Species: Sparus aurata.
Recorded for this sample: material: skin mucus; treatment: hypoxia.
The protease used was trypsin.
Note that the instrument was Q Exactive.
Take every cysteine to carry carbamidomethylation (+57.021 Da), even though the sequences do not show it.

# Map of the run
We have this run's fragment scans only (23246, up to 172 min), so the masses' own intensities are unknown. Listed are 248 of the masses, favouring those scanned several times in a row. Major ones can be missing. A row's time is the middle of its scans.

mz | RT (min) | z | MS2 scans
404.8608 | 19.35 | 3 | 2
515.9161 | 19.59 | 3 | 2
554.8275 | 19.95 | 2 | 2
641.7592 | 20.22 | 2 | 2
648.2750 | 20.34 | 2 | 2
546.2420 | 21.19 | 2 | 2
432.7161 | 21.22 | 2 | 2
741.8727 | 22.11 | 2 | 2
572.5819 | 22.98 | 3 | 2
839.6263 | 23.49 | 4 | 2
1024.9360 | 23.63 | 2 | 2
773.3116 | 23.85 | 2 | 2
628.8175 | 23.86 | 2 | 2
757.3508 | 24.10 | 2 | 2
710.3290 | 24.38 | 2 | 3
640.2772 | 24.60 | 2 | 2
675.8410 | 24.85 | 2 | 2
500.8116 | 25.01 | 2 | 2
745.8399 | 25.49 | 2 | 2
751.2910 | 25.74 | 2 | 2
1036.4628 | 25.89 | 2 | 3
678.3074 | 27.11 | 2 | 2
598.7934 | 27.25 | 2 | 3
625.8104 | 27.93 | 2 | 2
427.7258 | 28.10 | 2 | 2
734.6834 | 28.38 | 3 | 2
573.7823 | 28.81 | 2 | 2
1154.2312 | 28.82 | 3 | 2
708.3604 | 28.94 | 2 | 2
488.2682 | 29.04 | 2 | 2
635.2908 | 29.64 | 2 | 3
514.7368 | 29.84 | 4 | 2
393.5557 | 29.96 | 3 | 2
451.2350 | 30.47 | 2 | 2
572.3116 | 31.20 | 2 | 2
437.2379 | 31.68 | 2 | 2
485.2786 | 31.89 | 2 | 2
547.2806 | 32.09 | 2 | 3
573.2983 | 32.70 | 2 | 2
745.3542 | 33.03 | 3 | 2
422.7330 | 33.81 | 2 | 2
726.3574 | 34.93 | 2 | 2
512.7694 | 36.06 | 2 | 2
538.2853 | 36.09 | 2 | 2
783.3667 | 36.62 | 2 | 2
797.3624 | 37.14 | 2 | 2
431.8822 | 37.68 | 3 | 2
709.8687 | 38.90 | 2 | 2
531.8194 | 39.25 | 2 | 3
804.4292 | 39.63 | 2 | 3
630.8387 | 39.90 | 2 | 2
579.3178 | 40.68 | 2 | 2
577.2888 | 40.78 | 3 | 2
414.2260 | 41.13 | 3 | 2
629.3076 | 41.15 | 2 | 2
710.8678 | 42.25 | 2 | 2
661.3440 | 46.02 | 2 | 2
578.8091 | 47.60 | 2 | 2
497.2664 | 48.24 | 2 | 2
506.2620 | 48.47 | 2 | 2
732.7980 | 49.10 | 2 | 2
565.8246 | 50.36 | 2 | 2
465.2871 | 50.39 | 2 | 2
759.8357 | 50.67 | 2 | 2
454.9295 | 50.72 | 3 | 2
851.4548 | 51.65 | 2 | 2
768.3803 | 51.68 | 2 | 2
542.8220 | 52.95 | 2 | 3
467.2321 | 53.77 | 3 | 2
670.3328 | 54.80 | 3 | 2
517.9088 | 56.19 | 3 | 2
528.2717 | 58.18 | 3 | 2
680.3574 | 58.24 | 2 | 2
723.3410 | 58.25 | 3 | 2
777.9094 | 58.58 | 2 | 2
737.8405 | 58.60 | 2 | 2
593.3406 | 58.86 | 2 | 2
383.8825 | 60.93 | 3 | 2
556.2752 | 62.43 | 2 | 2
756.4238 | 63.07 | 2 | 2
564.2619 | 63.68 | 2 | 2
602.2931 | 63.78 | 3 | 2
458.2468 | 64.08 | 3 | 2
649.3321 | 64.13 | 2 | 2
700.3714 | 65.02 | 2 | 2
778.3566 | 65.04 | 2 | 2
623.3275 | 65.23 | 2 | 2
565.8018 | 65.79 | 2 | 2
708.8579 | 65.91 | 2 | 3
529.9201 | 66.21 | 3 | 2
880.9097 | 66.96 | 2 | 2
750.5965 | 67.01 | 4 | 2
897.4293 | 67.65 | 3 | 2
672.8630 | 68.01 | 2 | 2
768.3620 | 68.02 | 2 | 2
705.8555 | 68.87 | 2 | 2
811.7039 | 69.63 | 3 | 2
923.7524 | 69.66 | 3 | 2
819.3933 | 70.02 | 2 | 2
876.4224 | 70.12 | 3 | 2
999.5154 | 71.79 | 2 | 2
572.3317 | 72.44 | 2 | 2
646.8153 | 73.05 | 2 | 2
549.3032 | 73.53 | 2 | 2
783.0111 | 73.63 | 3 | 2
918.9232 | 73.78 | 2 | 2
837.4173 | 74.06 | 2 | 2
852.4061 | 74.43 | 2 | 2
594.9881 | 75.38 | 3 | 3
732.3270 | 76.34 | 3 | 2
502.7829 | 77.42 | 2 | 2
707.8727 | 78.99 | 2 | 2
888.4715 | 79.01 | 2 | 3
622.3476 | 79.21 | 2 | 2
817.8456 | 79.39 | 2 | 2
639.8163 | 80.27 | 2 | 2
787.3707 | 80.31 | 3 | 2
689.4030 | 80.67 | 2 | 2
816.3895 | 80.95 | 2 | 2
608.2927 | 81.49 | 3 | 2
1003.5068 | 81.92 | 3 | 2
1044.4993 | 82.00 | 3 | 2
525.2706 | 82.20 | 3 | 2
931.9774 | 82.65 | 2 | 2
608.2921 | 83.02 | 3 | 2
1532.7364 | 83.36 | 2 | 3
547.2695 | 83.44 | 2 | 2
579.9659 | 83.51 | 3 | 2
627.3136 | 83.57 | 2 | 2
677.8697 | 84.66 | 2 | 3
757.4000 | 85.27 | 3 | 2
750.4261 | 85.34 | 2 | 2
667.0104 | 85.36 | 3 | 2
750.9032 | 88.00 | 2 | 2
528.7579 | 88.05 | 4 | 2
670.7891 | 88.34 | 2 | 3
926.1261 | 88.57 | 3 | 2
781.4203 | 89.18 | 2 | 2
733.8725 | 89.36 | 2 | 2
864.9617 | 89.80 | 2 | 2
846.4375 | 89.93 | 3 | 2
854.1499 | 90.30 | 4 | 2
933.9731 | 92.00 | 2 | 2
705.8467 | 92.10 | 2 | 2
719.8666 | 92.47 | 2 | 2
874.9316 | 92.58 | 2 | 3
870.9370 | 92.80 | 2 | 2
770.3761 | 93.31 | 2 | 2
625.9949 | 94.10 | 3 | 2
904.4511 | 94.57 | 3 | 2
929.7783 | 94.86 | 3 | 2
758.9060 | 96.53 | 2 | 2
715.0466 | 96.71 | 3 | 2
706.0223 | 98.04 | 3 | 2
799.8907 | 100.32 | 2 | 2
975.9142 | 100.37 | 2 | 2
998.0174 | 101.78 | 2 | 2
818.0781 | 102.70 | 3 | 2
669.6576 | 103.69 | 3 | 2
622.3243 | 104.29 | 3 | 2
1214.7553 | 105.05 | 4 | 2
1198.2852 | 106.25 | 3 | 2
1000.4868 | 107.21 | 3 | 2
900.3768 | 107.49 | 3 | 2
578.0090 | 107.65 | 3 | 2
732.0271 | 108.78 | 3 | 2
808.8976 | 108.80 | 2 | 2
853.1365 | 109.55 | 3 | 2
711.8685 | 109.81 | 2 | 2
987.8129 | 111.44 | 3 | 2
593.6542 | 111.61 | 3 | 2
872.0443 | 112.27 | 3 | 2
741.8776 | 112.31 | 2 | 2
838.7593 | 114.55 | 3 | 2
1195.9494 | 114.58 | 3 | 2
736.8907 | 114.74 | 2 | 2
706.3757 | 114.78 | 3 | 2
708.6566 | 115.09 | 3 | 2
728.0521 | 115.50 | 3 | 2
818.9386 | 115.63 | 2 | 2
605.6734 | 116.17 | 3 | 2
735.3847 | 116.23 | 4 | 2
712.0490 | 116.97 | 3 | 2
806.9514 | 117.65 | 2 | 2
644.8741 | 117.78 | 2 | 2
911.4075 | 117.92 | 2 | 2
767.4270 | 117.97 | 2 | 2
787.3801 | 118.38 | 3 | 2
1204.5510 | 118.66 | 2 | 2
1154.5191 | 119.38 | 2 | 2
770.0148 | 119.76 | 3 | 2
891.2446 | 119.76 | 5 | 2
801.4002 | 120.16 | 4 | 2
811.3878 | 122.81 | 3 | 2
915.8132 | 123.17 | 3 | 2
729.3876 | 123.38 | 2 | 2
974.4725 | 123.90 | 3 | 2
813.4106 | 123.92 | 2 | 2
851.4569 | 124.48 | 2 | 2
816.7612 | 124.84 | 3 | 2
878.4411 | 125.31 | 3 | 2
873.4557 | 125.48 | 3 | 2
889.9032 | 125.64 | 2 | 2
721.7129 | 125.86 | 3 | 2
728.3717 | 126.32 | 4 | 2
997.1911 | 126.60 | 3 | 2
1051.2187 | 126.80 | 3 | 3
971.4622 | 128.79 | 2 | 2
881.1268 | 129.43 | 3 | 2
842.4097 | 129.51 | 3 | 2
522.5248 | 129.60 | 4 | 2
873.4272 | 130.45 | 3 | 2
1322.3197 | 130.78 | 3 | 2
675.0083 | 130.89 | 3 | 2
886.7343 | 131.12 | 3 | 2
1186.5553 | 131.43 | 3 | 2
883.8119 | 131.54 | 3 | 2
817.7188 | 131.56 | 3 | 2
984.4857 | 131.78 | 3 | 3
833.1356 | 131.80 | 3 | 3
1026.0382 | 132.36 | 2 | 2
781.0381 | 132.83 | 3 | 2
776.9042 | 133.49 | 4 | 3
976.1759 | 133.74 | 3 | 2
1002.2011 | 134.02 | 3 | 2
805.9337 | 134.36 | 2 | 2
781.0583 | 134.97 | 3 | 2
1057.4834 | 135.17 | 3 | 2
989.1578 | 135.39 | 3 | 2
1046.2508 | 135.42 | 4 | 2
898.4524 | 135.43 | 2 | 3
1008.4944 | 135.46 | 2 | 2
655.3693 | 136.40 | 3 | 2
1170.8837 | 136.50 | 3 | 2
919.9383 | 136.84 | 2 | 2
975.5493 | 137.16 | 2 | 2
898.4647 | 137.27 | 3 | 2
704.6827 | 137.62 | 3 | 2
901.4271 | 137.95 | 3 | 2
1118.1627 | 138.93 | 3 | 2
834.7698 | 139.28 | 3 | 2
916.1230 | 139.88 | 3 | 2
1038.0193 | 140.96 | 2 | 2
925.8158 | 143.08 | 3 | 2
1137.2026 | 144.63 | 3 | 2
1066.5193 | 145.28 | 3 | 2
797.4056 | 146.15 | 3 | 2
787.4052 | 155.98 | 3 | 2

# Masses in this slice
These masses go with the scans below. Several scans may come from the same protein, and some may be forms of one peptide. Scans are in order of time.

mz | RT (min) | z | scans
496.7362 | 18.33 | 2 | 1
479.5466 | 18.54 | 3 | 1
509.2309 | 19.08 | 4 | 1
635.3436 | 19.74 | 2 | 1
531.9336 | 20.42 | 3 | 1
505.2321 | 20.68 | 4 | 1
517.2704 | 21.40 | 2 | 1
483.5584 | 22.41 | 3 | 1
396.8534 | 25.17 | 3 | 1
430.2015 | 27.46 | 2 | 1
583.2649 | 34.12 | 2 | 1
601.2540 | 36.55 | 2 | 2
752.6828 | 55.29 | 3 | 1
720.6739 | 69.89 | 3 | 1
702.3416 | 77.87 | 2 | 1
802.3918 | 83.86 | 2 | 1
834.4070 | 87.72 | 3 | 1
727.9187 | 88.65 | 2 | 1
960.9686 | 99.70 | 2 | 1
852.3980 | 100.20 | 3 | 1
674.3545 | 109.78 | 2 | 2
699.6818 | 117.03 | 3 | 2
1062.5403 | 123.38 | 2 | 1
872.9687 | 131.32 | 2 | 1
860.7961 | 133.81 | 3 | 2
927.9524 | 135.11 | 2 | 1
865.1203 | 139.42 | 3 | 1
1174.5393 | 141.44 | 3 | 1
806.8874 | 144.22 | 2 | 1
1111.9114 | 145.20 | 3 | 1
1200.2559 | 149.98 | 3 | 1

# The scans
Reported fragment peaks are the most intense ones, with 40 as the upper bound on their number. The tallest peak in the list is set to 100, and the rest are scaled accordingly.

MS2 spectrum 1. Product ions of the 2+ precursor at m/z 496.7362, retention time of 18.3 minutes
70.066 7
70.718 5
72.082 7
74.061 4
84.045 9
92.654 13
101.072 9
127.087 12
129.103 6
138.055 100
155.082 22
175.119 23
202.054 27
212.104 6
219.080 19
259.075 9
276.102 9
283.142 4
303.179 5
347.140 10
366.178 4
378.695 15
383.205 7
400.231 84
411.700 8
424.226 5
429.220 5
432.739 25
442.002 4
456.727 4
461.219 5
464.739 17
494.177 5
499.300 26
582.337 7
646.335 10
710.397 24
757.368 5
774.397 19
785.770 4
Sequence: AM[Oxidation]QM[Oxidation]VPQR
Confidence: 0.99
Source protein: Actinin alpha 4 (ACTN4, A0A671WKF9)
Peaks accounted for:
mz,ion
175.119,y1 +R
303.179,y2 +Q
400.231,y3 +P
499.300,y4 +V
646.335,y5 +M[Oxidation]
774.397,y6 +Q
461.219,y7++ +M[Oxidation]
219.080,b2 +AM[Oxidation]
347.140,b3 +Q
494.177,b4 +M[Oxidation]
383.205,y3-NH3
582.337,y5-CH4SO
710.397,y6-CH4SO
757.368,y6-NH3
429.220,y7-CH4SO++
155.082,b2-CH4SO
283.142,b3-CH4SO
464.739,p-CH4SO++
70.066,imm(P)
72.082,imm(V)
84.045,imm(Q-NH3)
101.072,imm(Q)

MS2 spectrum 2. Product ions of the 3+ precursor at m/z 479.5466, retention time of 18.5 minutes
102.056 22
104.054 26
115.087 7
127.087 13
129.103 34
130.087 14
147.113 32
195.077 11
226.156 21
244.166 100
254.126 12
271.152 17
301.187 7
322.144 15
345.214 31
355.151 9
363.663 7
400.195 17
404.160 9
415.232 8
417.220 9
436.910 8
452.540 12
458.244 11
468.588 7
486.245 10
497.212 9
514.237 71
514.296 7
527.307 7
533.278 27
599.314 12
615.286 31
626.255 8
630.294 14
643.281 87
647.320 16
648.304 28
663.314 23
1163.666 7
Sequence: NRENEM[Oxidation]NGMTPK
Confidence: 0.99
Source protein: Signal transducer and activator of transcription (STAT1, A0A671XHP9)
Peaks accounted for:
mz,ion
147.113,y1 +K
244.166,y2 +P
345.214,y3 +T
533.278,y5 +GM
647.320,y6 +N
271.152,b2 +NR
400.195,b3 +E
514.237,b4 +N
643.281,b5 +E
322.144,b5++
129.103,y1-H2O
130.087,y1-NH3
226.156,y2-H2O
458.244,y4-H2O
630.294,y6-NH3
254.126,b2-NH3
497.212,b4-NH3
626.255,b5-NH3
486.245,a4
615.286,a5
404.160,internal NGMT
102.056,imm(E)
104.054,imm(M)

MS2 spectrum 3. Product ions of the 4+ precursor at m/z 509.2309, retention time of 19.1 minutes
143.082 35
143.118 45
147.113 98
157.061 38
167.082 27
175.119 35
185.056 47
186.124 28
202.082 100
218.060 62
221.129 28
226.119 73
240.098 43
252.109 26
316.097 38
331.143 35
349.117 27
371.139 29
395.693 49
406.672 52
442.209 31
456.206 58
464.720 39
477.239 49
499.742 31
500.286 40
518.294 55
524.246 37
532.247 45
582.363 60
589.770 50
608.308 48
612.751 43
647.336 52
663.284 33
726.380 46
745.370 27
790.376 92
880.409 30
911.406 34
Sequence: CGLTEHNVQM[Oxidation]NSEENKK
Confidence: 0.90
Source protein: Testin (TES, A0A671V1X9)
Peaks accounted for:
mz,ion
147.113,y1 +K
518.294,y4 +ENK
647.336,y5 +E
218.060,b2 +CG
331.143,b3 +L
406.672,b7++
911.406,b8 +V
456.206,b8++
500.286,y4-H2O
349.117,internal M[Oxidation]NS

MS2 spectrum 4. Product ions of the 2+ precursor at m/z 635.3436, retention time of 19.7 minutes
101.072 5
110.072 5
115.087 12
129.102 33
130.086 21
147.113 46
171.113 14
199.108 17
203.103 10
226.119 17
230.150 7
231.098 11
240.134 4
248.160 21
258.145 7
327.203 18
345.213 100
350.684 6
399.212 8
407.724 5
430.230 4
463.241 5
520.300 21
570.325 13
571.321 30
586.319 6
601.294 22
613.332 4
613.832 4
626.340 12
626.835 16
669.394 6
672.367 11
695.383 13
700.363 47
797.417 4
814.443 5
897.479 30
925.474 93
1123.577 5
Sequence: TEVRDVPQPTK
Confidence: 0.99
Source protein: POF1B helix-loop-helix domain-containing protein (pof1b, A0A671VMM5)
Peaks accounted for:
mz,ion
147.113,y1 +K
248.160,y2 +T
345.213,y3 +P
570.325,y5 +PQ
669.394,y6 +V
520.300,y9++ +VRD
231.098,b2 +TE
601.294,b5 +VRD
700.363,b6 +V
350.684,b6++
797.417,b7 +P
399.212,b7++
925.474,b8 +Q
463.241,b8++
1123.577,b10 +PT
129.102,y1-H2O
130.086,y1-NH3
230.150,y2-H2O
327.203,y3-H2O
203.103,a2
672.367,a6
897.479,a8
626.340,p-H2O++
626.835,p-NH3++
171.113,internal PT-CO
199.108,internal PT
226.119,internal PQ
101.072,imm(Q)

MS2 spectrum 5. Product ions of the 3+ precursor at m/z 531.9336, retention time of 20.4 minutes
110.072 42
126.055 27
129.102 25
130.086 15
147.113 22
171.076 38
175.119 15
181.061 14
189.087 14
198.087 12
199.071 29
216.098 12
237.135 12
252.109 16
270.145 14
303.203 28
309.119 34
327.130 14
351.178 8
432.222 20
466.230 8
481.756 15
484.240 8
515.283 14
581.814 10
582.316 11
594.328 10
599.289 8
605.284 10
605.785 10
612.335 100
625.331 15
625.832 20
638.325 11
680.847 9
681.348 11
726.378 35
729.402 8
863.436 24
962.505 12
Sequence: ESQSTVVHNPPDGVK
Confidence: 0.99
Source protein: calcium/calmodulin-dependent protein kinase (camk2g, A0A671WWU9)
Peaks accounted for:
mz,ion
147.113,y1 +K
303.203,y3 +GV
515.283,y5 +PD
612.335,y6 +P
726.378,y7 +N
863.436,y8 +H
432.222,y8++
962.505,y9 +V
481.756,y9++
581.814,y11++ +TV
625.331,y12++ +S
129.102,y1-H2O
130.086,y1-NH3
594.328,y6-H2O
680.847,y13-NH3++
199.071,b2-H2O
327.130,b3-H2O
189.087,a2
198.087,internal SQ-H2O
216.098,internal SQ
237.135,internal VH
252.109,internal HN
351.178,internal VHN
466.230,internal PPDGV
110.072,imm(H)
582.316,y11++ iso1
625.832,y12++ iso1
681.348,y13-NH3++ iso1

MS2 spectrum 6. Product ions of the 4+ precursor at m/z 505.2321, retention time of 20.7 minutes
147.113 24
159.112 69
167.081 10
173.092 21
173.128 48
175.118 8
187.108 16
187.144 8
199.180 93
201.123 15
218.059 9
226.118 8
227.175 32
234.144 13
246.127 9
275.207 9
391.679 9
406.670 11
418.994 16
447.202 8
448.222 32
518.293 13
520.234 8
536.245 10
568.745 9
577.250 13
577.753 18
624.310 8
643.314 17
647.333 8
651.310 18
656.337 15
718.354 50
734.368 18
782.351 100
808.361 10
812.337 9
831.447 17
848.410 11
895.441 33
Compared with scan 3, the neutral mass is about 16.00 Da lighter. The peaks in common include scan 3's b2, b7++, y1, y4 and y5.
Sequence: CGLTEHNVQMNSEENKK
Confidence: 0.99
Source protein: Testin (TES, A0A671V1X9)
Peaks accounted for:
mz,ion
147.113,y1 +K
275.207,y2 +K
518.293,y4 +EN
647.333,y5 +E
734.368,y6 +S
848.410,y7 +N
218.059,b2 +CG
812.337,b7
406.670,b7++
520.234,b9++ +VQ
447.202,b8-H2O++

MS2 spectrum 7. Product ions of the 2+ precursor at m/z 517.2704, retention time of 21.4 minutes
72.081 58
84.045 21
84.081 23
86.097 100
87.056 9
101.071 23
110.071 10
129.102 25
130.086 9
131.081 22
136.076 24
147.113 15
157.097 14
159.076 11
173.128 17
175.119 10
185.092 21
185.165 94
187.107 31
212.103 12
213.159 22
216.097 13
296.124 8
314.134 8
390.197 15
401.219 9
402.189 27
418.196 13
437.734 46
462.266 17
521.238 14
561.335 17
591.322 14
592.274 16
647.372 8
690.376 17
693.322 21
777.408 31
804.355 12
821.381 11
Sequence: LVQTAMNEK
Confidence: 0.99
Source protein: ATP-dependent 6-phosphofructokinase (PFKL, A0A671Z490)
Peaks accounted for:
mz,ion
147.113,y1 +K
390.197,y3 +NE
521.238,y4 +M
592.274,y5 +A
693.322,y6 +T
821.381,y7 +Q
213.159,b2 +LV
129.102,y1-H2O
130.086,y1-NH3
804.355,y7-NH3
402.189,y7-H2O++
185.165,a2
72.081,imm(V)
84.045,imm(E-H2O)
84.081,imm(K-NH3)
86.097,imm(L/I)
87.056,imm(N)
101.071,imm(Q)

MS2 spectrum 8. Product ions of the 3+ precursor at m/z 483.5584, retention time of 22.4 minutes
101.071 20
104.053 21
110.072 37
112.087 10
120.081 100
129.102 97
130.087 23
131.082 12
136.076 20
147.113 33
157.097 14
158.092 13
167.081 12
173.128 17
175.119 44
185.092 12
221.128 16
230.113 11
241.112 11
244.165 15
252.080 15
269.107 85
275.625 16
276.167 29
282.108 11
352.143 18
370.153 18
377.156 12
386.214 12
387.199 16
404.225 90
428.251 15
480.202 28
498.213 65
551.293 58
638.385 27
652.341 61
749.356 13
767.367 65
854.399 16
Sequence: MHTQPSDTFQTR
Confidence: 0.99
Source protein: GTP:AMP phosphotransferase AK3, mitochondrial (AK4, A0A671VDT3)
Peaks accounted for:
mz,ion
175.119,y1 +R
276.167,y2 +T
404.225,y3 +Q
551.293,y4 +F
652.341,y5 +T
767.367,y6 +D
854.399,y7 +S
269.107,b2 +MH
370.153,b3 +T
498.213,b4 +Q
158.092,y1-NH3
386.214,y3-H2O
387.199,y3-NH3
749.356,y6-H2O
352.143,b3-H2O
480.202,b4-H2O
241.112,a2
157.097,internal PS-CO
167.081,internal PS-H2O
185.092,internal PS
230.113,internal TQ
101.071,imm(Q)
104.053,imm(M)
110.072,imm(H)
112.087,imm(R-NH3)
120.081,imm(F)

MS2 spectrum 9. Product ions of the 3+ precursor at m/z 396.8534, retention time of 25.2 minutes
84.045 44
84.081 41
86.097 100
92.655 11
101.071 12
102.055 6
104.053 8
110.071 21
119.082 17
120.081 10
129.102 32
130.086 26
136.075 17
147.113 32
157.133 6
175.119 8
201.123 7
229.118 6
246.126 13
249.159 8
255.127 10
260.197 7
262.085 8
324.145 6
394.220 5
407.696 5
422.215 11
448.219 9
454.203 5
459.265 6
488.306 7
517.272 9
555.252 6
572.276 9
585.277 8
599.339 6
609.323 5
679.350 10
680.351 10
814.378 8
Sequence: TCITQHWDK
Confidence: 0.99
Source protein: E3 ubiquitin-protein ligase TRIM39-like (LOC115586118, A0A671VTH4)
Peaks accounted for:
mz,ion
147.113,y1 +K
448.219,y3 +WD
585.277,y4 +H
814.378,y6 +TQ
407.696,y6++
262.085,b2 +TC
129.102,y1-H2O
130.086,y1-NH3
84.045,imm(Q-NH3)
84.081,imm(K-NH3)
86.097,imm(L/I)
101.071,imm(Q)
110.071,imm(H)

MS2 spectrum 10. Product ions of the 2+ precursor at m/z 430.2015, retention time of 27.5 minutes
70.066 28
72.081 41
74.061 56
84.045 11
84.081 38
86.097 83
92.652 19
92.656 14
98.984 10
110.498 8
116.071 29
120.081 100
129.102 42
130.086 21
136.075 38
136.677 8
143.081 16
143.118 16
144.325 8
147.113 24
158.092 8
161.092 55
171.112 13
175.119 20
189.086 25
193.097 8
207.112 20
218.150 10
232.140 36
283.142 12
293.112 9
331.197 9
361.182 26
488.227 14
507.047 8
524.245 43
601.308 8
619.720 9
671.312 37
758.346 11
Sequence: TSFYEGR
Confidence: 0.99
Source protein: Zgc:136872 (LOC115565930, A0A671WTC6)
Peaks accounted for:
mz,ion
175.119,y1 +R
232.140,y2 +G
361.182,y3 +E
524.245,y4 +Y
671.312,y5 +F
758.346,y6 +S
189.086,b2 +TS
158.092,y1-NH3
74.061,a1
161.092,a2
293.112,internal YE
84.045,imm(E-H2O)
120.081,imm(F)
136.075,imm(Y)

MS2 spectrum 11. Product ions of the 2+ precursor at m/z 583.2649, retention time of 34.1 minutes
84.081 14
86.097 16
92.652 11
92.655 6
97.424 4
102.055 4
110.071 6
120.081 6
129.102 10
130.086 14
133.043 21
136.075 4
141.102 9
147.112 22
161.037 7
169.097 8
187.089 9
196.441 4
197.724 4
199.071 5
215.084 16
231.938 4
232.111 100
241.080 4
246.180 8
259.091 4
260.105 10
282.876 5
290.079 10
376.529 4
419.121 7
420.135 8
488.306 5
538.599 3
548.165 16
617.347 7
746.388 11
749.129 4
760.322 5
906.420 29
Sequence: CVCEEELVK
Confidence: 0.99
Source protein: Cofilin-1-like (LOC115596464, A0A671YQQ7)
Peaks accounted for:
mz,ion
147.112,y1 +K
246.180,y2 +V
488.306,y4 +EL
617.347,y5 +E
746.388,y6 +E
906.420,y7 +C
260.105,b2 +CV
420.135,b3 +C
129.102,y1-H2O
130.086,y1-NH3
133.043,a1
232.111,a2
241.080,internal EE-H2O
259.091,internal EE
290.079,internal CE
419.121,internal CEE
548.165,internal CEEE
84.081,imm(K-NH3)
86.097,imm(L/I)
102.055,imm(E)

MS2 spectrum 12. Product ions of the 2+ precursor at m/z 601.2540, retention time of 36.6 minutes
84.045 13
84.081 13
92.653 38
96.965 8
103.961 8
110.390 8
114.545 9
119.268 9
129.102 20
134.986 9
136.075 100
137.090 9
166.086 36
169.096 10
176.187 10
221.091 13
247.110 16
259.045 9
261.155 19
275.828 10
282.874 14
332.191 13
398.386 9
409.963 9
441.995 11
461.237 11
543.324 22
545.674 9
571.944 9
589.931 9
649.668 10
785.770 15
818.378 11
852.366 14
Sequence: YGEDFEEAGGK
Confidence: 0.99
Source protein: L-2-hydroxyglutarate dehydrogenase, mitochondrial (L2HGDH, A0A671X3U8)
Peaks accounted for:
mz,ion
261.155,y3 +GGK
332.191,y4 +A
461.237,y5 +E
852.366,y8 +DFE
221.091,b2 +YG
129.102,y1-H2O
84.045,imm(E-H2O)
84.081,imm(K-NH3)
136.075,imm(Y)

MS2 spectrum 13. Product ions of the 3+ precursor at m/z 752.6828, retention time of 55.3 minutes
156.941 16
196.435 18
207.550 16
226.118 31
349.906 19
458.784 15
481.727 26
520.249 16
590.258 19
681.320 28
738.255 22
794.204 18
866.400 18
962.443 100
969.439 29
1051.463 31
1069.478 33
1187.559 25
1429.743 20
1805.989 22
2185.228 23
Sequence: SDEVLHASETPQPEETVMEK
Confidence: 0.60
Lower-ranked matches: something unlisted (prob. 0.40)
Source protein: 2',3'-cyclic-nucleotide 3'-phosphodiesterase (cnp, A0A671XM69), if the peptide is right
Peaks accounted for:
mz,ion
962.443,y8
481.727,y8++
1187.559,y10 +PQ
681.320,b6
1069.478,b10
1051.463,b10-H2O
226.118,internal PQ

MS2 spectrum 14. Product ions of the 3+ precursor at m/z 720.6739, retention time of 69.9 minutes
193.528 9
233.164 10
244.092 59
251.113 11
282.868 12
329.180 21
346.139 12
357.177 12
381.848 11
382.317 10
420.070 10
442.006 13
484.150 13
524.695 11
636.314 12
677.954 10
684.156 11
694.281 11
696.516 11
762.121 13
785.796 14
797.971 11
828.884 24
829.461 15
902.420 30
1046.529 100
Sequence: AGDLFSAEDAHPTGTGGGGIMAK
Confidence: 0.60
Lower-ranked matches: something unlisted (prob. 0.40)
Source protein: PRA1 family protein (RABAC1, A0A671Z124), if the peptide is right
Peaks accounted for:
mz,ion
1046.529,y12
828.884,y18++
902.420,y19++ +F
244.092,b3 +AGD
357.177,b4 +L
329.180,a4

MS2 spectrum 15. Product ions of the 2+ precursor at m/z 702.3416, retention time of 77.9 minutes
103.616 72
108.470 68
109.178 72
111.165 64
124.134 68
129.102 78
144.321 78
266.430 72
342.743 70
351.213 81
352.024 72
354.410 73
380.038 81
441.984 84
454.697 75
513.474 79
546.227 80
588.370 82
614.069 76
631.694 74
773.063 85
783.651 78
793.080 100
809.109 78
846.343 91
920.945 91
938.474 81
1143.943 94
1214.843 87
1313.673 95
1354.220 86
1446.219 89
Sequence: none found

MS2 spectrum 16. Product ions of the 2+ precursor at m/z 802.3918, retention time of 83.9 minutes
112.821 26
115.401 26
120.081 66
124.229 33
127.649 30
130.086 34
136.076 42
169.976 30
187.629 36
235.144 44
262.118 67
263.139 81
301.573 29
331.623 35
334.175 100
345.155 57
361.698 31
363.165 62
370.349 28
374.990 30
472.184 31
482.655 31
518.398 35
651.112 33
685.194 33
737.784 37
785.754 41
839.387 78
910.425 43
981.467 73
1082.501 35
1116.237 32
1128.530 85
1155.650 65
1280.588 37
Sequence: FNTLFAAGNYSEAAK
Confidence: 0.90
Source protein: a variant or close relative of Clathrin heavy chain (cltca, A0A671V0B5)
Peaks accounted for:
mz,ion
839.387,y8
910.425,y9 +A
981.467,y10 +A
1128.530,y11 +F
262.118,b2 +FN
363.165,b3 +T
130.086,y1-NH3
345.155,b3-H2O
1082.501,b10-NH3
120.081,imm(F)
136.076,imm(Y)

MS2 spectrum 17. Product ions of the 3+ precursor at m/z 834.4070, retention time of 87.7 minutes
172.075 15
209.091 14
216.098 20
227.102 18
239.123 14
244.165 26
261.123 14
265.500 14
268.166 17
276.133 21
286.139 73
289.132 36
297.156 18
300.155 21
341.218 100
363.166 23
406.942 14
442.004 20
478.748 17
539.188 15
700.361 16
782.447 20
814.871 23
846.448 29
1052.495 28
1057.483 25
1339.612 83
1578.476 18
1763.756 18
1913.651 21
Sequence: VGELSQFICKPEYSYGSAGSPPK
Confidence: 0.60
Lower-ranked matches: something unlisted (prob. 0.40)
Source protein: peptidylprolyl isomerase (FKBP4, A0A671VQE1), if the peptide is right
Peaks accounted for:
mz,ion
244.165,y2 +PK
341.218,y3 +P
700.361,y8
1339.612,y13
286.139,b3 +VGE
216.098,internal GSA
300.155,internal GEL
363.166,internal SQF

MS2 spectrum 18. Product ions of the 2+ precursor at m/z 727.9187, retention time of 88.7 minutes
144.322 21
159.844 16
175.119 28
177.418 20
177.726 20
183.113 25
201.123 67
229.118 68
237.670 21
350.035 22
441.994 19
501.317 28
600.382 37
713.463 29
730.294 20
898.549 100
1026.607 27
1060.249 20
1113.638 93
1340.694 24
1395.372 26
Sequence: EVISQGQIVNLVR
Confidence: 0.99
Source protein: Zgc:136872 (LOC115565930, A0A671WTC6)
Peaks accounted for:
mz,ion
175.119,y1 +R
501.317,y4 +NLV
600.382,y5 +V
713.463,y6 +I
898.549,y8 +GQ
1026.607,y9 +Q
1113.638,y10 +S
229.118,b2 +EV
201.123,a2

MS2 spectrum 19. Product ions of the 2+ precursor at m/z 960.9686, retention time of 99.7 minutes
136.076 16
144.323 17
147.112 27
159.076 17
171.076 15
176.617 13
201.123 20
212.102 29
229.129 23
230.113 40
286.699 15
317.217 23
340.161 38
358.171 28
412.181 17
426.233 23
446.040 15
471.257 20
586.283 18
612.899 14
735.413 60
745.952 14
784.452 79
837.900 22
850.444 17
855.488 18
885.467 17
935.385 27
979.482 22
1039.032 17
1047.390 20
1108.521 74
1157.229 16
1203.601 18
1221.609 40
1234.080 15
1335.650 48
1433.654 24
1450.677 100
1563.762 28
Sequence: AGTQIDNIEEDFRDGLK
Confidence: 0.99
Source protein: Actinin alpha 4 (ACTN4, A0A671WKF9)
Peaks accounted for:
mz,ion
147.112,y1 +K
317.217,y3 +GL
735.413,y6 +FRD
850.444,y7 +D
979.482,y8 +E
1108.521,y9 +E
1221.609,y10 +I
1335.650,y11 +N
1450.677,y12 +D
1563.762,y13 +I
230.113,b3 +AGT
358.171,b4 +Q
471.257,b5 +I
586.283,b6 +D
1203.601,y10-H2O
1433.654,y12-NH3
837.900,y14-NH3++
212.102,b3-H2O
340.161,b4-H2O
159.076,internal GT

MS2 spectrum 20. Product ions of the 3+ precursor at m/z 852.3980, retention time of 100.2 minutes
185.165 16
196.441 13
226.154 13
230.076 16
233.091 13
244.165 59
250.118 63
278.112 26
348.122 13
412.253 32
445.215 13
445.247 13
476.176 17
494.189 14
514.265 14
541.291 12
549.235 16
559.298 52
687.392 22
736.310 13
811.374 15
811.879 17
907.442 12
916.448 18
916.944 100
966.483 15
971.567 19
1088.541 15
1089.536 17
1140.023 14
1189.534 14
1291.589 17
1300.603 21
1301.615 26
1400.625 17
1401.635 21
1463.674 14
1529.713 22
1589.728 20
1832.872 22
Sequence: NYTDMVPLGTYPDERFDEPAPK
Confidence: 0.90
Source protein: Uncharacterized protein (LOC115573999, A0A671WVG5)
Peaks accounted for:
mz,ion
244.165,y2 +PK
412.253,y4 +PA
541.291,y5 +E
1088.541,y9
1300.603,y11 +PD
1463.674,y12 +Y
811.374,y14++ +GT
916.448,y16++ +PL
278.112,b2 +NY
494.189,b4 +TD
226.154,y2-H2O
907.442,y16-H2O++
476.176,b4-H2O
250.118,a2
348.122,internal TDM
811.879,y14++ iso1
1089.536,y9 iso1
1301.615,y11 iso1

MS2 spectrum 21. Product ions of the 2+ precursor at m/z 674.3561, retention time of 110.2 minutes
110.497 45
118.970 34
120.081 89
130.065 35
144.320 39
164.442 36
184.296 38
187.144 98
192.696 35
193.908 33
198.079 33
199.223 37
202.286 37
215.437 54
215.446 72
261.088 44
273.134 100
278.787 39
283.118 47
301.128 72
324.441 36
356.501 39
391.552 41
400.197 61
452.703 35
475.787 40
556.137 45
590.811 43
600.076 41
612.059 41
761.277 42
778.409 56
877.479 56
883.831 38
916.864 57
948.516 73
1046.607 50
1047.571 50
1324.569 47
Sequence: NWVAVGLFEQGK
Confidence: 0.90
Source protein: Echotoxin-2-like (LOC115571285, A0A671XIL3)
Peaks accounted for:
mz,ion
778.409,y7
877.479,y8 +V
948.516,y9 +A
1047.571,y10 +V
301.128,b2 +NW
400.197,b3 +V
283.118,b2-H2O
273.134,a2
120.081,imm(F)

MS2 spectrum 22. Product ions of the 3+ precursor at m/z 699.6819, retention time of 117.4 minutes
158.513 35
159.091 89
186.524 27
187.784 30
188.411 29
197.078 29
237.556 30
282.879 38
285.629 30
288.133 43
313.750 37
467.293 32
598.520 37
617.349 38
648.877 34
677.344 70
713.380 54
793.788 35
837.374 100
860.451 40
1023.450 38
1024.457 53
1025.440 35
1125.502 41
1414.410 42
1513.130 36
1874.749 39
Sequence: NKEELVFLTWCSDGASIK
Confidence: 0.90
Source protein: Cofilin-1-like (LOC115596464, A0A671YQQ7)
Peaks accounted for:
mz,ion
677.344,y7
837.374,y8 +C
1023.450,y9 +W
713.380,b6
860.451,b7 +F
159.091,imm(W)

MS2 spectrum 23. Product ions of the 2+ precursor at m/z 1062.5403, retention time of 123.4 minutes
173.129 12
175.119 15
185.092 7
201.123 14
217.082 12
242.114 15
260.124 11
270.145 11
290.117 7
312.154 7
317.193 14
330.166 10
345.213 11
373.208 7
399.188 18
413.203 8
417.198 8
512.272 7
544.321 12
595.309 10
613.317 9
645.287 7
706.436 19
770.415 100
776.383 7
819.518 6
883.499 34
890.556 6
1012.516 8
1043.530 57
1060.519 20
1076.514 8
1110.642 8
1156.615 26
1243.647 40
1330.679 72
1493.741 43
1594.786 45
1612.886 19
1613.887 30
Sequence: SLSELTYSSLCLPENIAAR
Confidence: 0.99
Source protein: Uncharacterized protein (LOC115573999, A0A671WVG5)
Peaks accounted for:
mz,ion
175.119,y1 +R
317.193,y3 +AA
544.321,y5 +NI
770.415,y7 +PE
883.499,y8 +L
1043.530,y9 +C
1156.615,y10 +L
1243.647,y11 +S
1330.679,y12 +S
1493.741,y13 +Y
1594.786,y14 +T
201.123,b2 +SL
417.198,b4 +SE
270.145,b3-H2O
399.188,b4-H2O
512.272,b5-H2O
613.317,b6-H2O
776.383,b7-H2O
173.129,a2
217.082,internal SE
312.154,internal LSE-H2O
330.166,internal LSE

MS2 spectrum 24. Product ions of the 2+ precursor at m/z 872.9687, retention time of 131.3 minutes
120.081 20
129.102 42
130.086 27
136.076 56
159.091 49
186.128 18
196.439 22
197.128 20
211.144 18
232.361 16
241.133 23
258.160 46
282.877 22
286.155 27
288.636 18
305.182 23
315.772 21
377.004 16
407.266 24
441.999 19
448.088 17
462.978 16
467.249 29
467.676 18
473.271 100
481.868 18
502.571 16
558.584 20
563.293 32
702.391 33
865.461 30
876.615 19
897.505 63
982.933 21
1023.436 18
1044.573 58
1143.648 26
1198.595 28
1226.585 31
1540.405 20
Sequence: WVSAASVFPVLDPATGK
Confidence: 0.90
Source protein: Succinate-semialdehyde dehydrogenase (ALDH5A1, A0A671WHH4)
Peaks accounted for:
mz,ion
305.182,y3 +TGK
473.271,y5 +PA
897.505,y9
1044.573,y10 +F
1143.648,y11 +V
286.155,b2 +WV
129.102,y1-H2O
130.086,y1-NH3
258.160,a2
120.081,imm(F)
159.091,imm(W)

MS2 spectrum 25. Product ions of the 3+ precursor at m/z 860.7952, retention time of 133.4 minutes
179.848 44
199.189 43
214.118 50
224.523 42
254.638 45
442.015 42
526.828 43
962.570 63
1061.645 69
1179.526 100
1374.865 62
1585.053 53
Sequence: VNPSRLPVVVGGLLDVDCSEDVIK
Confidence: 0.60
Lower-ranked matches: something unlisted (prob. 0.40)
Source protein: Clathrin heavy chain (cltca, A0A671V0B5), if the peptide is right
Peaks accounted for:
mz,ion
1179.526,y10
214.118,b2 +VN
962.570,b9
1061.645,b10 +V

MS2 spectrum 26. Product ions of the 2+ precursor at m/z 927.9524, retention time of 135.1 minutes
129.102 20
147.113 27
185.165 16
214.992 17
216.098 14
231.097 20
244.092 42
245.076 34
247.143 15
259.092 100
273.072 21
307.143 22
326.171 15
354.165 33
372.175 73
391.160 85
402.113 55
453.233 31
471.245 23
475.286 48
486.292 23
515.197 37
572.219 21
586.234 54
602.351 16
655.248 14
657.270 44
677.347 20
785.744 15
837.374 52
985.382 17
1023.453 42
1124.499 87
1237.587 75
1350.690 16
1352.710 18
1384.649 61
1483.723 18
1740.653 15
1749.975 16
Compared with scan 22, the neutral mass is about 242.13 Da lighter. Shared peaks include that scan's y7, y8 and y9. Moved by the same mass: that scan's b6 to 471.245 (b4 here).
Sequence: EELVFLTWCSDGASIK
Confidence: 0.99
Source protein: Cofilin-1-like (LOC115596464, A0A671YQQ7)
Peaks accounted for:
mz,ion
147.113,y1 +K
475.286,y5
677.347,y7 +SD
837.374,y8 +C
1023.453,y9 +W
1124.499,y10 +T
1237.587,y11 +L
1384.649,y12 +F
1483.723,y13 +V
259.092,b2 +EE
372.175,b3 +L
471.245,b4 +V
129.102,y1-H2O
354.165,b3-H2O
453.233,b4-H2O
231.097,a2
216.098,internal GAS
244.092,internal DGA
247.143,internal VF

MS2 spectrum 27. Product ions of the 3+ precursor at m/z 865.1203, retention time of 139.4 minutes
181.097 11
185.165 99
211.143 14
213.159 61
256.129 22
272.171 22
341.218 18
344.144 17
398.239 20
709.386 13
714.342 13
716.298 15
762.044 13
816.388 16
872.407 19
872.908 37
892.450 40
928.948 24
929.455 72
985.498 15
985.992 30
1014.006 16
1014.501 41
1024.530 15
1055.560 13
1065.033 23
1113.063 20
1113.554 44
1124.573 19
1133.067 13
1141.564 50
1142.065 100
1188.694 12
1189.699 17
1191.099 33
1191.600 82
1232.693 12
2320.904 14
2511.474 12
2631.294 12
Sequence: VIVGPTGILNTTSLGYDGMRELMR
Confidence: 0.90
Source protein: Uncharacterized protein (LOC115573999, A0A671WVG5)
Peaks accounted for:
mz,ion
892.450,y7
714.342,y12++
872.407,y15++ +NTT
928.948,y16++ +L
985.498,y17++ +I
1014.006,y18++ +G
1113.063,y20++ +PT
1141.564,y21++ +G
1191.099,y22++ +V
213.159,b2 +VI
185.165,a2
256.129,internal GPT
341.218,internal ILN
398.239,internal GILN
872.908,y15++ iso1
985.992,y17++ iso1
1142.065,y21++ iso1
1191.600,y22++ iso1

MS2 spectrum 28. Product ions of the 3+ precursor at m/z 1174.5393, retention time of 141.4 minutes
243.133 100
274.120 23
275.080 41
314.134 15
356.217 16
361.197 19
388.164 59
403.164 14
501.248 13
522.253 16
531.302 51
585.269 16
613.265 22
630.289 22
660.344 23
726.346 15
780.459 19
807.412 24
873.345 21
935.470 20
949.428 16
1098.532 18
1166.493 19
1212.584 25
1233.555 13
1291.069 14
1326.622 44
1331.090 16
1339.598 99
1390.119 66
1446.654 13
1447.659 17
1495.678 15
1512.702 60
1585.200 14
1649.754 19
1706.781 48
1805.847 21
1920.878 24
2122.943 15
Sequence: LEICNLTPDTLESDDVGHWNNYQFEGIWR
Confidence: 0.99
Source protein: calpain-2 (LOC115597148, A0A671YNN8)
Peaks accounted for:
mz,ion
361.197,y2 +WR
531.302,y4 +GI
660.344,y5 +E
807.412,y6 +F
935.470,y7 +Q
1098.532,y8 +Y
1212.584,y9 +N
1326.622,y10 +N
1512.702,y11 +W
1649.754,y12 +H
1706.781,y13 +G
1805.847,y14 +V
1920.878,y15 +D
2122.943,y17 +SD
1233.555,y20++ +TLE
1291.069,y21++ +D
1339.598,y22++ +P
1390.119,y23++ +T
1446.654,y24++ +L
243.133,b2 +LE
356.217,b3 +I
630.289,b5 +CN
1495.678,y11-NH3
1331.090,y22-NH3++
613.265,b5-NH3
726.346,b6-NH3
274.120,internal IC
275.080,internal CN
314.134,internal TPD
388.164,internal ICN
403.164,internal EIC
501.248,internal ICNL

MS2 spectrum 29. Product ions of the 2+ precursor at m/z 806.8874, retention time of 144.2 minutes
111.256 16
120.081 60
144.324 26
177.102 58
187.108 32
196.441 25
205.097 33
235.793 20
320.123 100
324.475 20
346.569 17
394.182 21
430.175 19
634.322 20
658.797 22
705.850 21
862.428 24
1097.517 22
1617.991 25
Sequence: GFDVFNALDLMENK
Confidence: 0.90
Source protein: Glycylpeptide N-tetradecanoyltransferase (NMT1, A0A671W3B6)
Peaks accounted for:
mz,ion
634.322,y5
862.428,y7 +LD
205.097,b2 +GF
320.123,b3 +D
177.102,a2
120.081,imm(F)

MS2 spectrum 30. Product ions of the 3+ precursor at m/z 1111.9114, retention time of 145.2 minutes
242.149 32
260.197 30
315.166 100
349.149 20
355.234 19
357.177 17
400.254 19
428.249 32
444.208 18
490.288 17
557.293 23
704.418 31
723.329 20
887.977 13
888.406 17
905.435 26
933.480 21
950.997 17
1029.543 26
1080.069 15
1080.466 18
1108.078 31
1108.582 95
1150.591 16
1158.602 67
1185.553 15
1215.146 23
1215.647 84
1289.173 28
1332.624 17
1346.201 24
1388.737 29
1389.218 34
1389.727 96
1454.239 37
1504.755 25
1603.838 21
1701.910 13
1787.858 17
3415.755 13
Sequence: SLNLESNFITGTGVQAVVDALRDNDTLTEIK
Confidence: 0.90
Source protein: Tropomodulin 2 (TMOD3, A0A671XXZ7)
Peaks accounted for:
mz,ion
260.197,y2 +IK
490.288,y4 +TE
704.418,y6 +TL
933.480,y8 +ND
1388.737,y12
1701.910,y15 +VVD
950.997,y17++ +QA
1108.078,y21++
1158.602,y22++ +T
1215.146,y23++ +I
1389.218,y26++ +SNF
315.166,b3 +SLN
428.249,b4 +L
557.293,b5 +E
905.435,b8 +SNF
888.406,b8-NH3
400.254,a4
349.149,internal SNF
357.177,internal NLE
444.208,internal NLES
1389.727,y26++ iso1

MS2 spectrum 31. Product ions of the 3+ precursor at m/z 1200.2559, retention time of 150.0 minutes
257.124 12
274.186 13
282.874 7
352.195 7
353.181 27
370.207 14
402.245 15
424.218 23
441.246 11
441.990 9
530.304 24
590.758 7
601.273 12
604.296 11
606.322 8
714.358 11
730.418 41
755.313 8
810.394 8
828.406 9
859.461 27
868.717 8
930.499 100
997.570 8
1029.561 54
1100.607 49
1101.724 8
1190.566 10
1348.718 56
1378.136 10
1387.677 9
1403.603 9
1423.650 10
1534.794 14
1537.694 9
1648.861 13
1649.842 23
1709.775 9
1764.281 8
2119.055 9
Sequence: QQIACIGGPPNACVDQLQNWFTAVAESLQQVR
Confidence: 0.99
Source protein: Signal transducer and activator of transcription (STAT1, A0A671XHP9)
Peaks accounted for:
mz,ion
274.186,y2 +VR
402.245,y3 +Q
530.304,y4 +Q
730.418,y6 +SL
859.461,y7 +E
930.499,y8 +A
1029.561,y9 +V
1100.607,y10 +A
1348.718,y12 +FT
1534.794,y13 +W
1648.861,y14 +N
257.124,b2 +QQ
370.207,b3 +I
441.246,b4 +A
601.273,b5 +C
714.358,b6 +I
828.406,b8 +GG
1709.775,b16
352.195,b3-H2O
353.181,b3-NH3
424.218,b4-NH3
810.394,b8-H2O
1190.566,b12-NH3

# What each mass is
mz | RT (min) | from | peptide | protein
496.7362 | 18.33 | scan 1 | AM[Oxidation]QM[Oxidation]VPQR | ACTN4
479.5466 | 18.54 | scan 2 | NRENEM[Oxidation]NGMTPK | STAT1
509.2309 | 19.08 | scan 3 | CGLTEHNVQM[Oxidation]NSEENKK | TES
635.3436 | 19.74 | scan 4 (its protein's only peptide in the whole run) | TEVRDVPQPTK | pof1b (rests on one peptide)
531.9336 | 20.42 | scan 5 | ESQSTVVHNPPDGVK | camk2g
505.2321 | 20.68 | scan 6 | CGLTEHNVQMNSEENKK | TES
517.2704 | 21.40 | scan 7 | LVQTAMNEK | PFKL
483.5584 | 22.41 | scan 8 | MHTQPSDTFQTR | AK4
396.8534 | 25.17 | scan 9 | TCITQHWDK | E3 ubiquitin-protein ligase TRIM39-like (A0A671VTH4)
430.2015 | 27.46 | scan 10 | TSFYEGR | Zgc:136872 (A0A671WTC6)
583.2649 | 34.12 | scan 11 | CVCEEELVK | Cofilin-1-like (A0A671YQQ7)
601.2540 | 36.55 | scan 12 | YGEDFEEAGGK | L2HGDH
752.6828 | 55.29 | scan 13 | SDEVLHASETPQPEETVMEK (uncertain) | cnp, if the peptide is right
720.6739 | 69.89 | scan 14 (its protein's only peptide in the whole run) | AGDLFSAEDAHPTGTGGGGIMAK (uncertain) | RABAC1, if the peptide is right (rests on one peptide)
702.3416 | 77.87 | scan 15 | unassigned | -
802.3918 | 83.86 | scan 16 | FNTLFAAGNYSEAAK | a variant or close relative of cltca
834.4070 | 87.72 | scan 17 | VGELSQFICKPEYSYGSAGSPPK (uncertain) | FKBP4, if the peptide is right
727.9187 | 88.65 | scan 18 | EVISQGQIVNLVR | Zgc:136872 (A0A671WTC6)
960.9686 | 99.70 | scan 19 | AGTQIDNIEEDFRDGLK | ACTN4
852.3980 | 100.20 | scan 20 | NYTDMVPLGTYPDERFDEPAPK | Uncharacterized protein (A0A671WVG5)
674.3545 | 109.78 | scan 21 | NWVAVGLFEQGK | Echotoxin-2-like (A0A671XIL3)
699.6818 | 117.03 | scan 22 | NKEELVFLTWCSDGASIK | Cofilin-1-like (A0A671YQQ7)
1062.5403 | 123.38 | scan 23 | SLSELTYSSLCLPENIAAR | Uncharacterized protein (A0A671WVG5)
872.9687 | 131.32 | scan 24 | WVSAASVFPVLDPATGK | ALDH5A1
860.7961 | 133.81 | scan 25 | VNPSRLPVVVGGLLDVDCSEDVIK (uncertain) | cltca, if the peptide is right
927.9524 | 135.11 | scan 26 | EELVFLTWCSDGASIK | Cofilin-1-like (A0A671YQQ7)
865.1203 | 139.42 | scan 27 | VIVGPTGILNTTSLGYDGMRELMR | Uncharacterized protein (A0A671WVG5)
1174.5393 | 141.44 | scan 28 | LEICNLTPDTLESDDVGHWNNYQFEGIWR | calpain-2 (A0A671YNN8)
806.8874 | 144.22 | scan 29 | GFDVFNALDLMENK | NMT1
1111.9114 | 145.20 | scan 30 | SLNLESNFITGTGVQAVVDALRDNDTLTEIK | TMOD3
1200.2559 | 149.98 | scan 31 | QQIACIGGPPNACVDQLQNWFTAVAESLQQVR | STAT1

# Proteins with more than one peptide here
- Scans 1 and 19: 2 peptides of Actinin alpha 4 (ACTN4, A0A671WKF9). These scans cover residues 35-51 and 594-601 of its 814 residues.
- Scans 2 and 31: 2 peptides of Signal transducer and activator of transcription (STAT1, A0A671XHP9). These scans cover residues 177-188 and 241-272 of its 763 residues.
- Scans 10 and 18: 2 peptides of Zgc:136872 (LOC115565930, A0A671WTC6). These scans cover residues 270-282 and 357-363 of its 628 residues.
- Scans 11, 22 and 26: 3 peptides of Cofilin-1-like (LOC115596464, A0A671YQQ7). These scans cover residues 48-56 and 90-107 of its 160 residues.
- Scans 20, 23 and 27: 3 peptides of Uncharacterized protein (LOC115573999, A0A671WVG5). These scans cover residues 440-463, 465-483 and 632-653 of its 695 residues.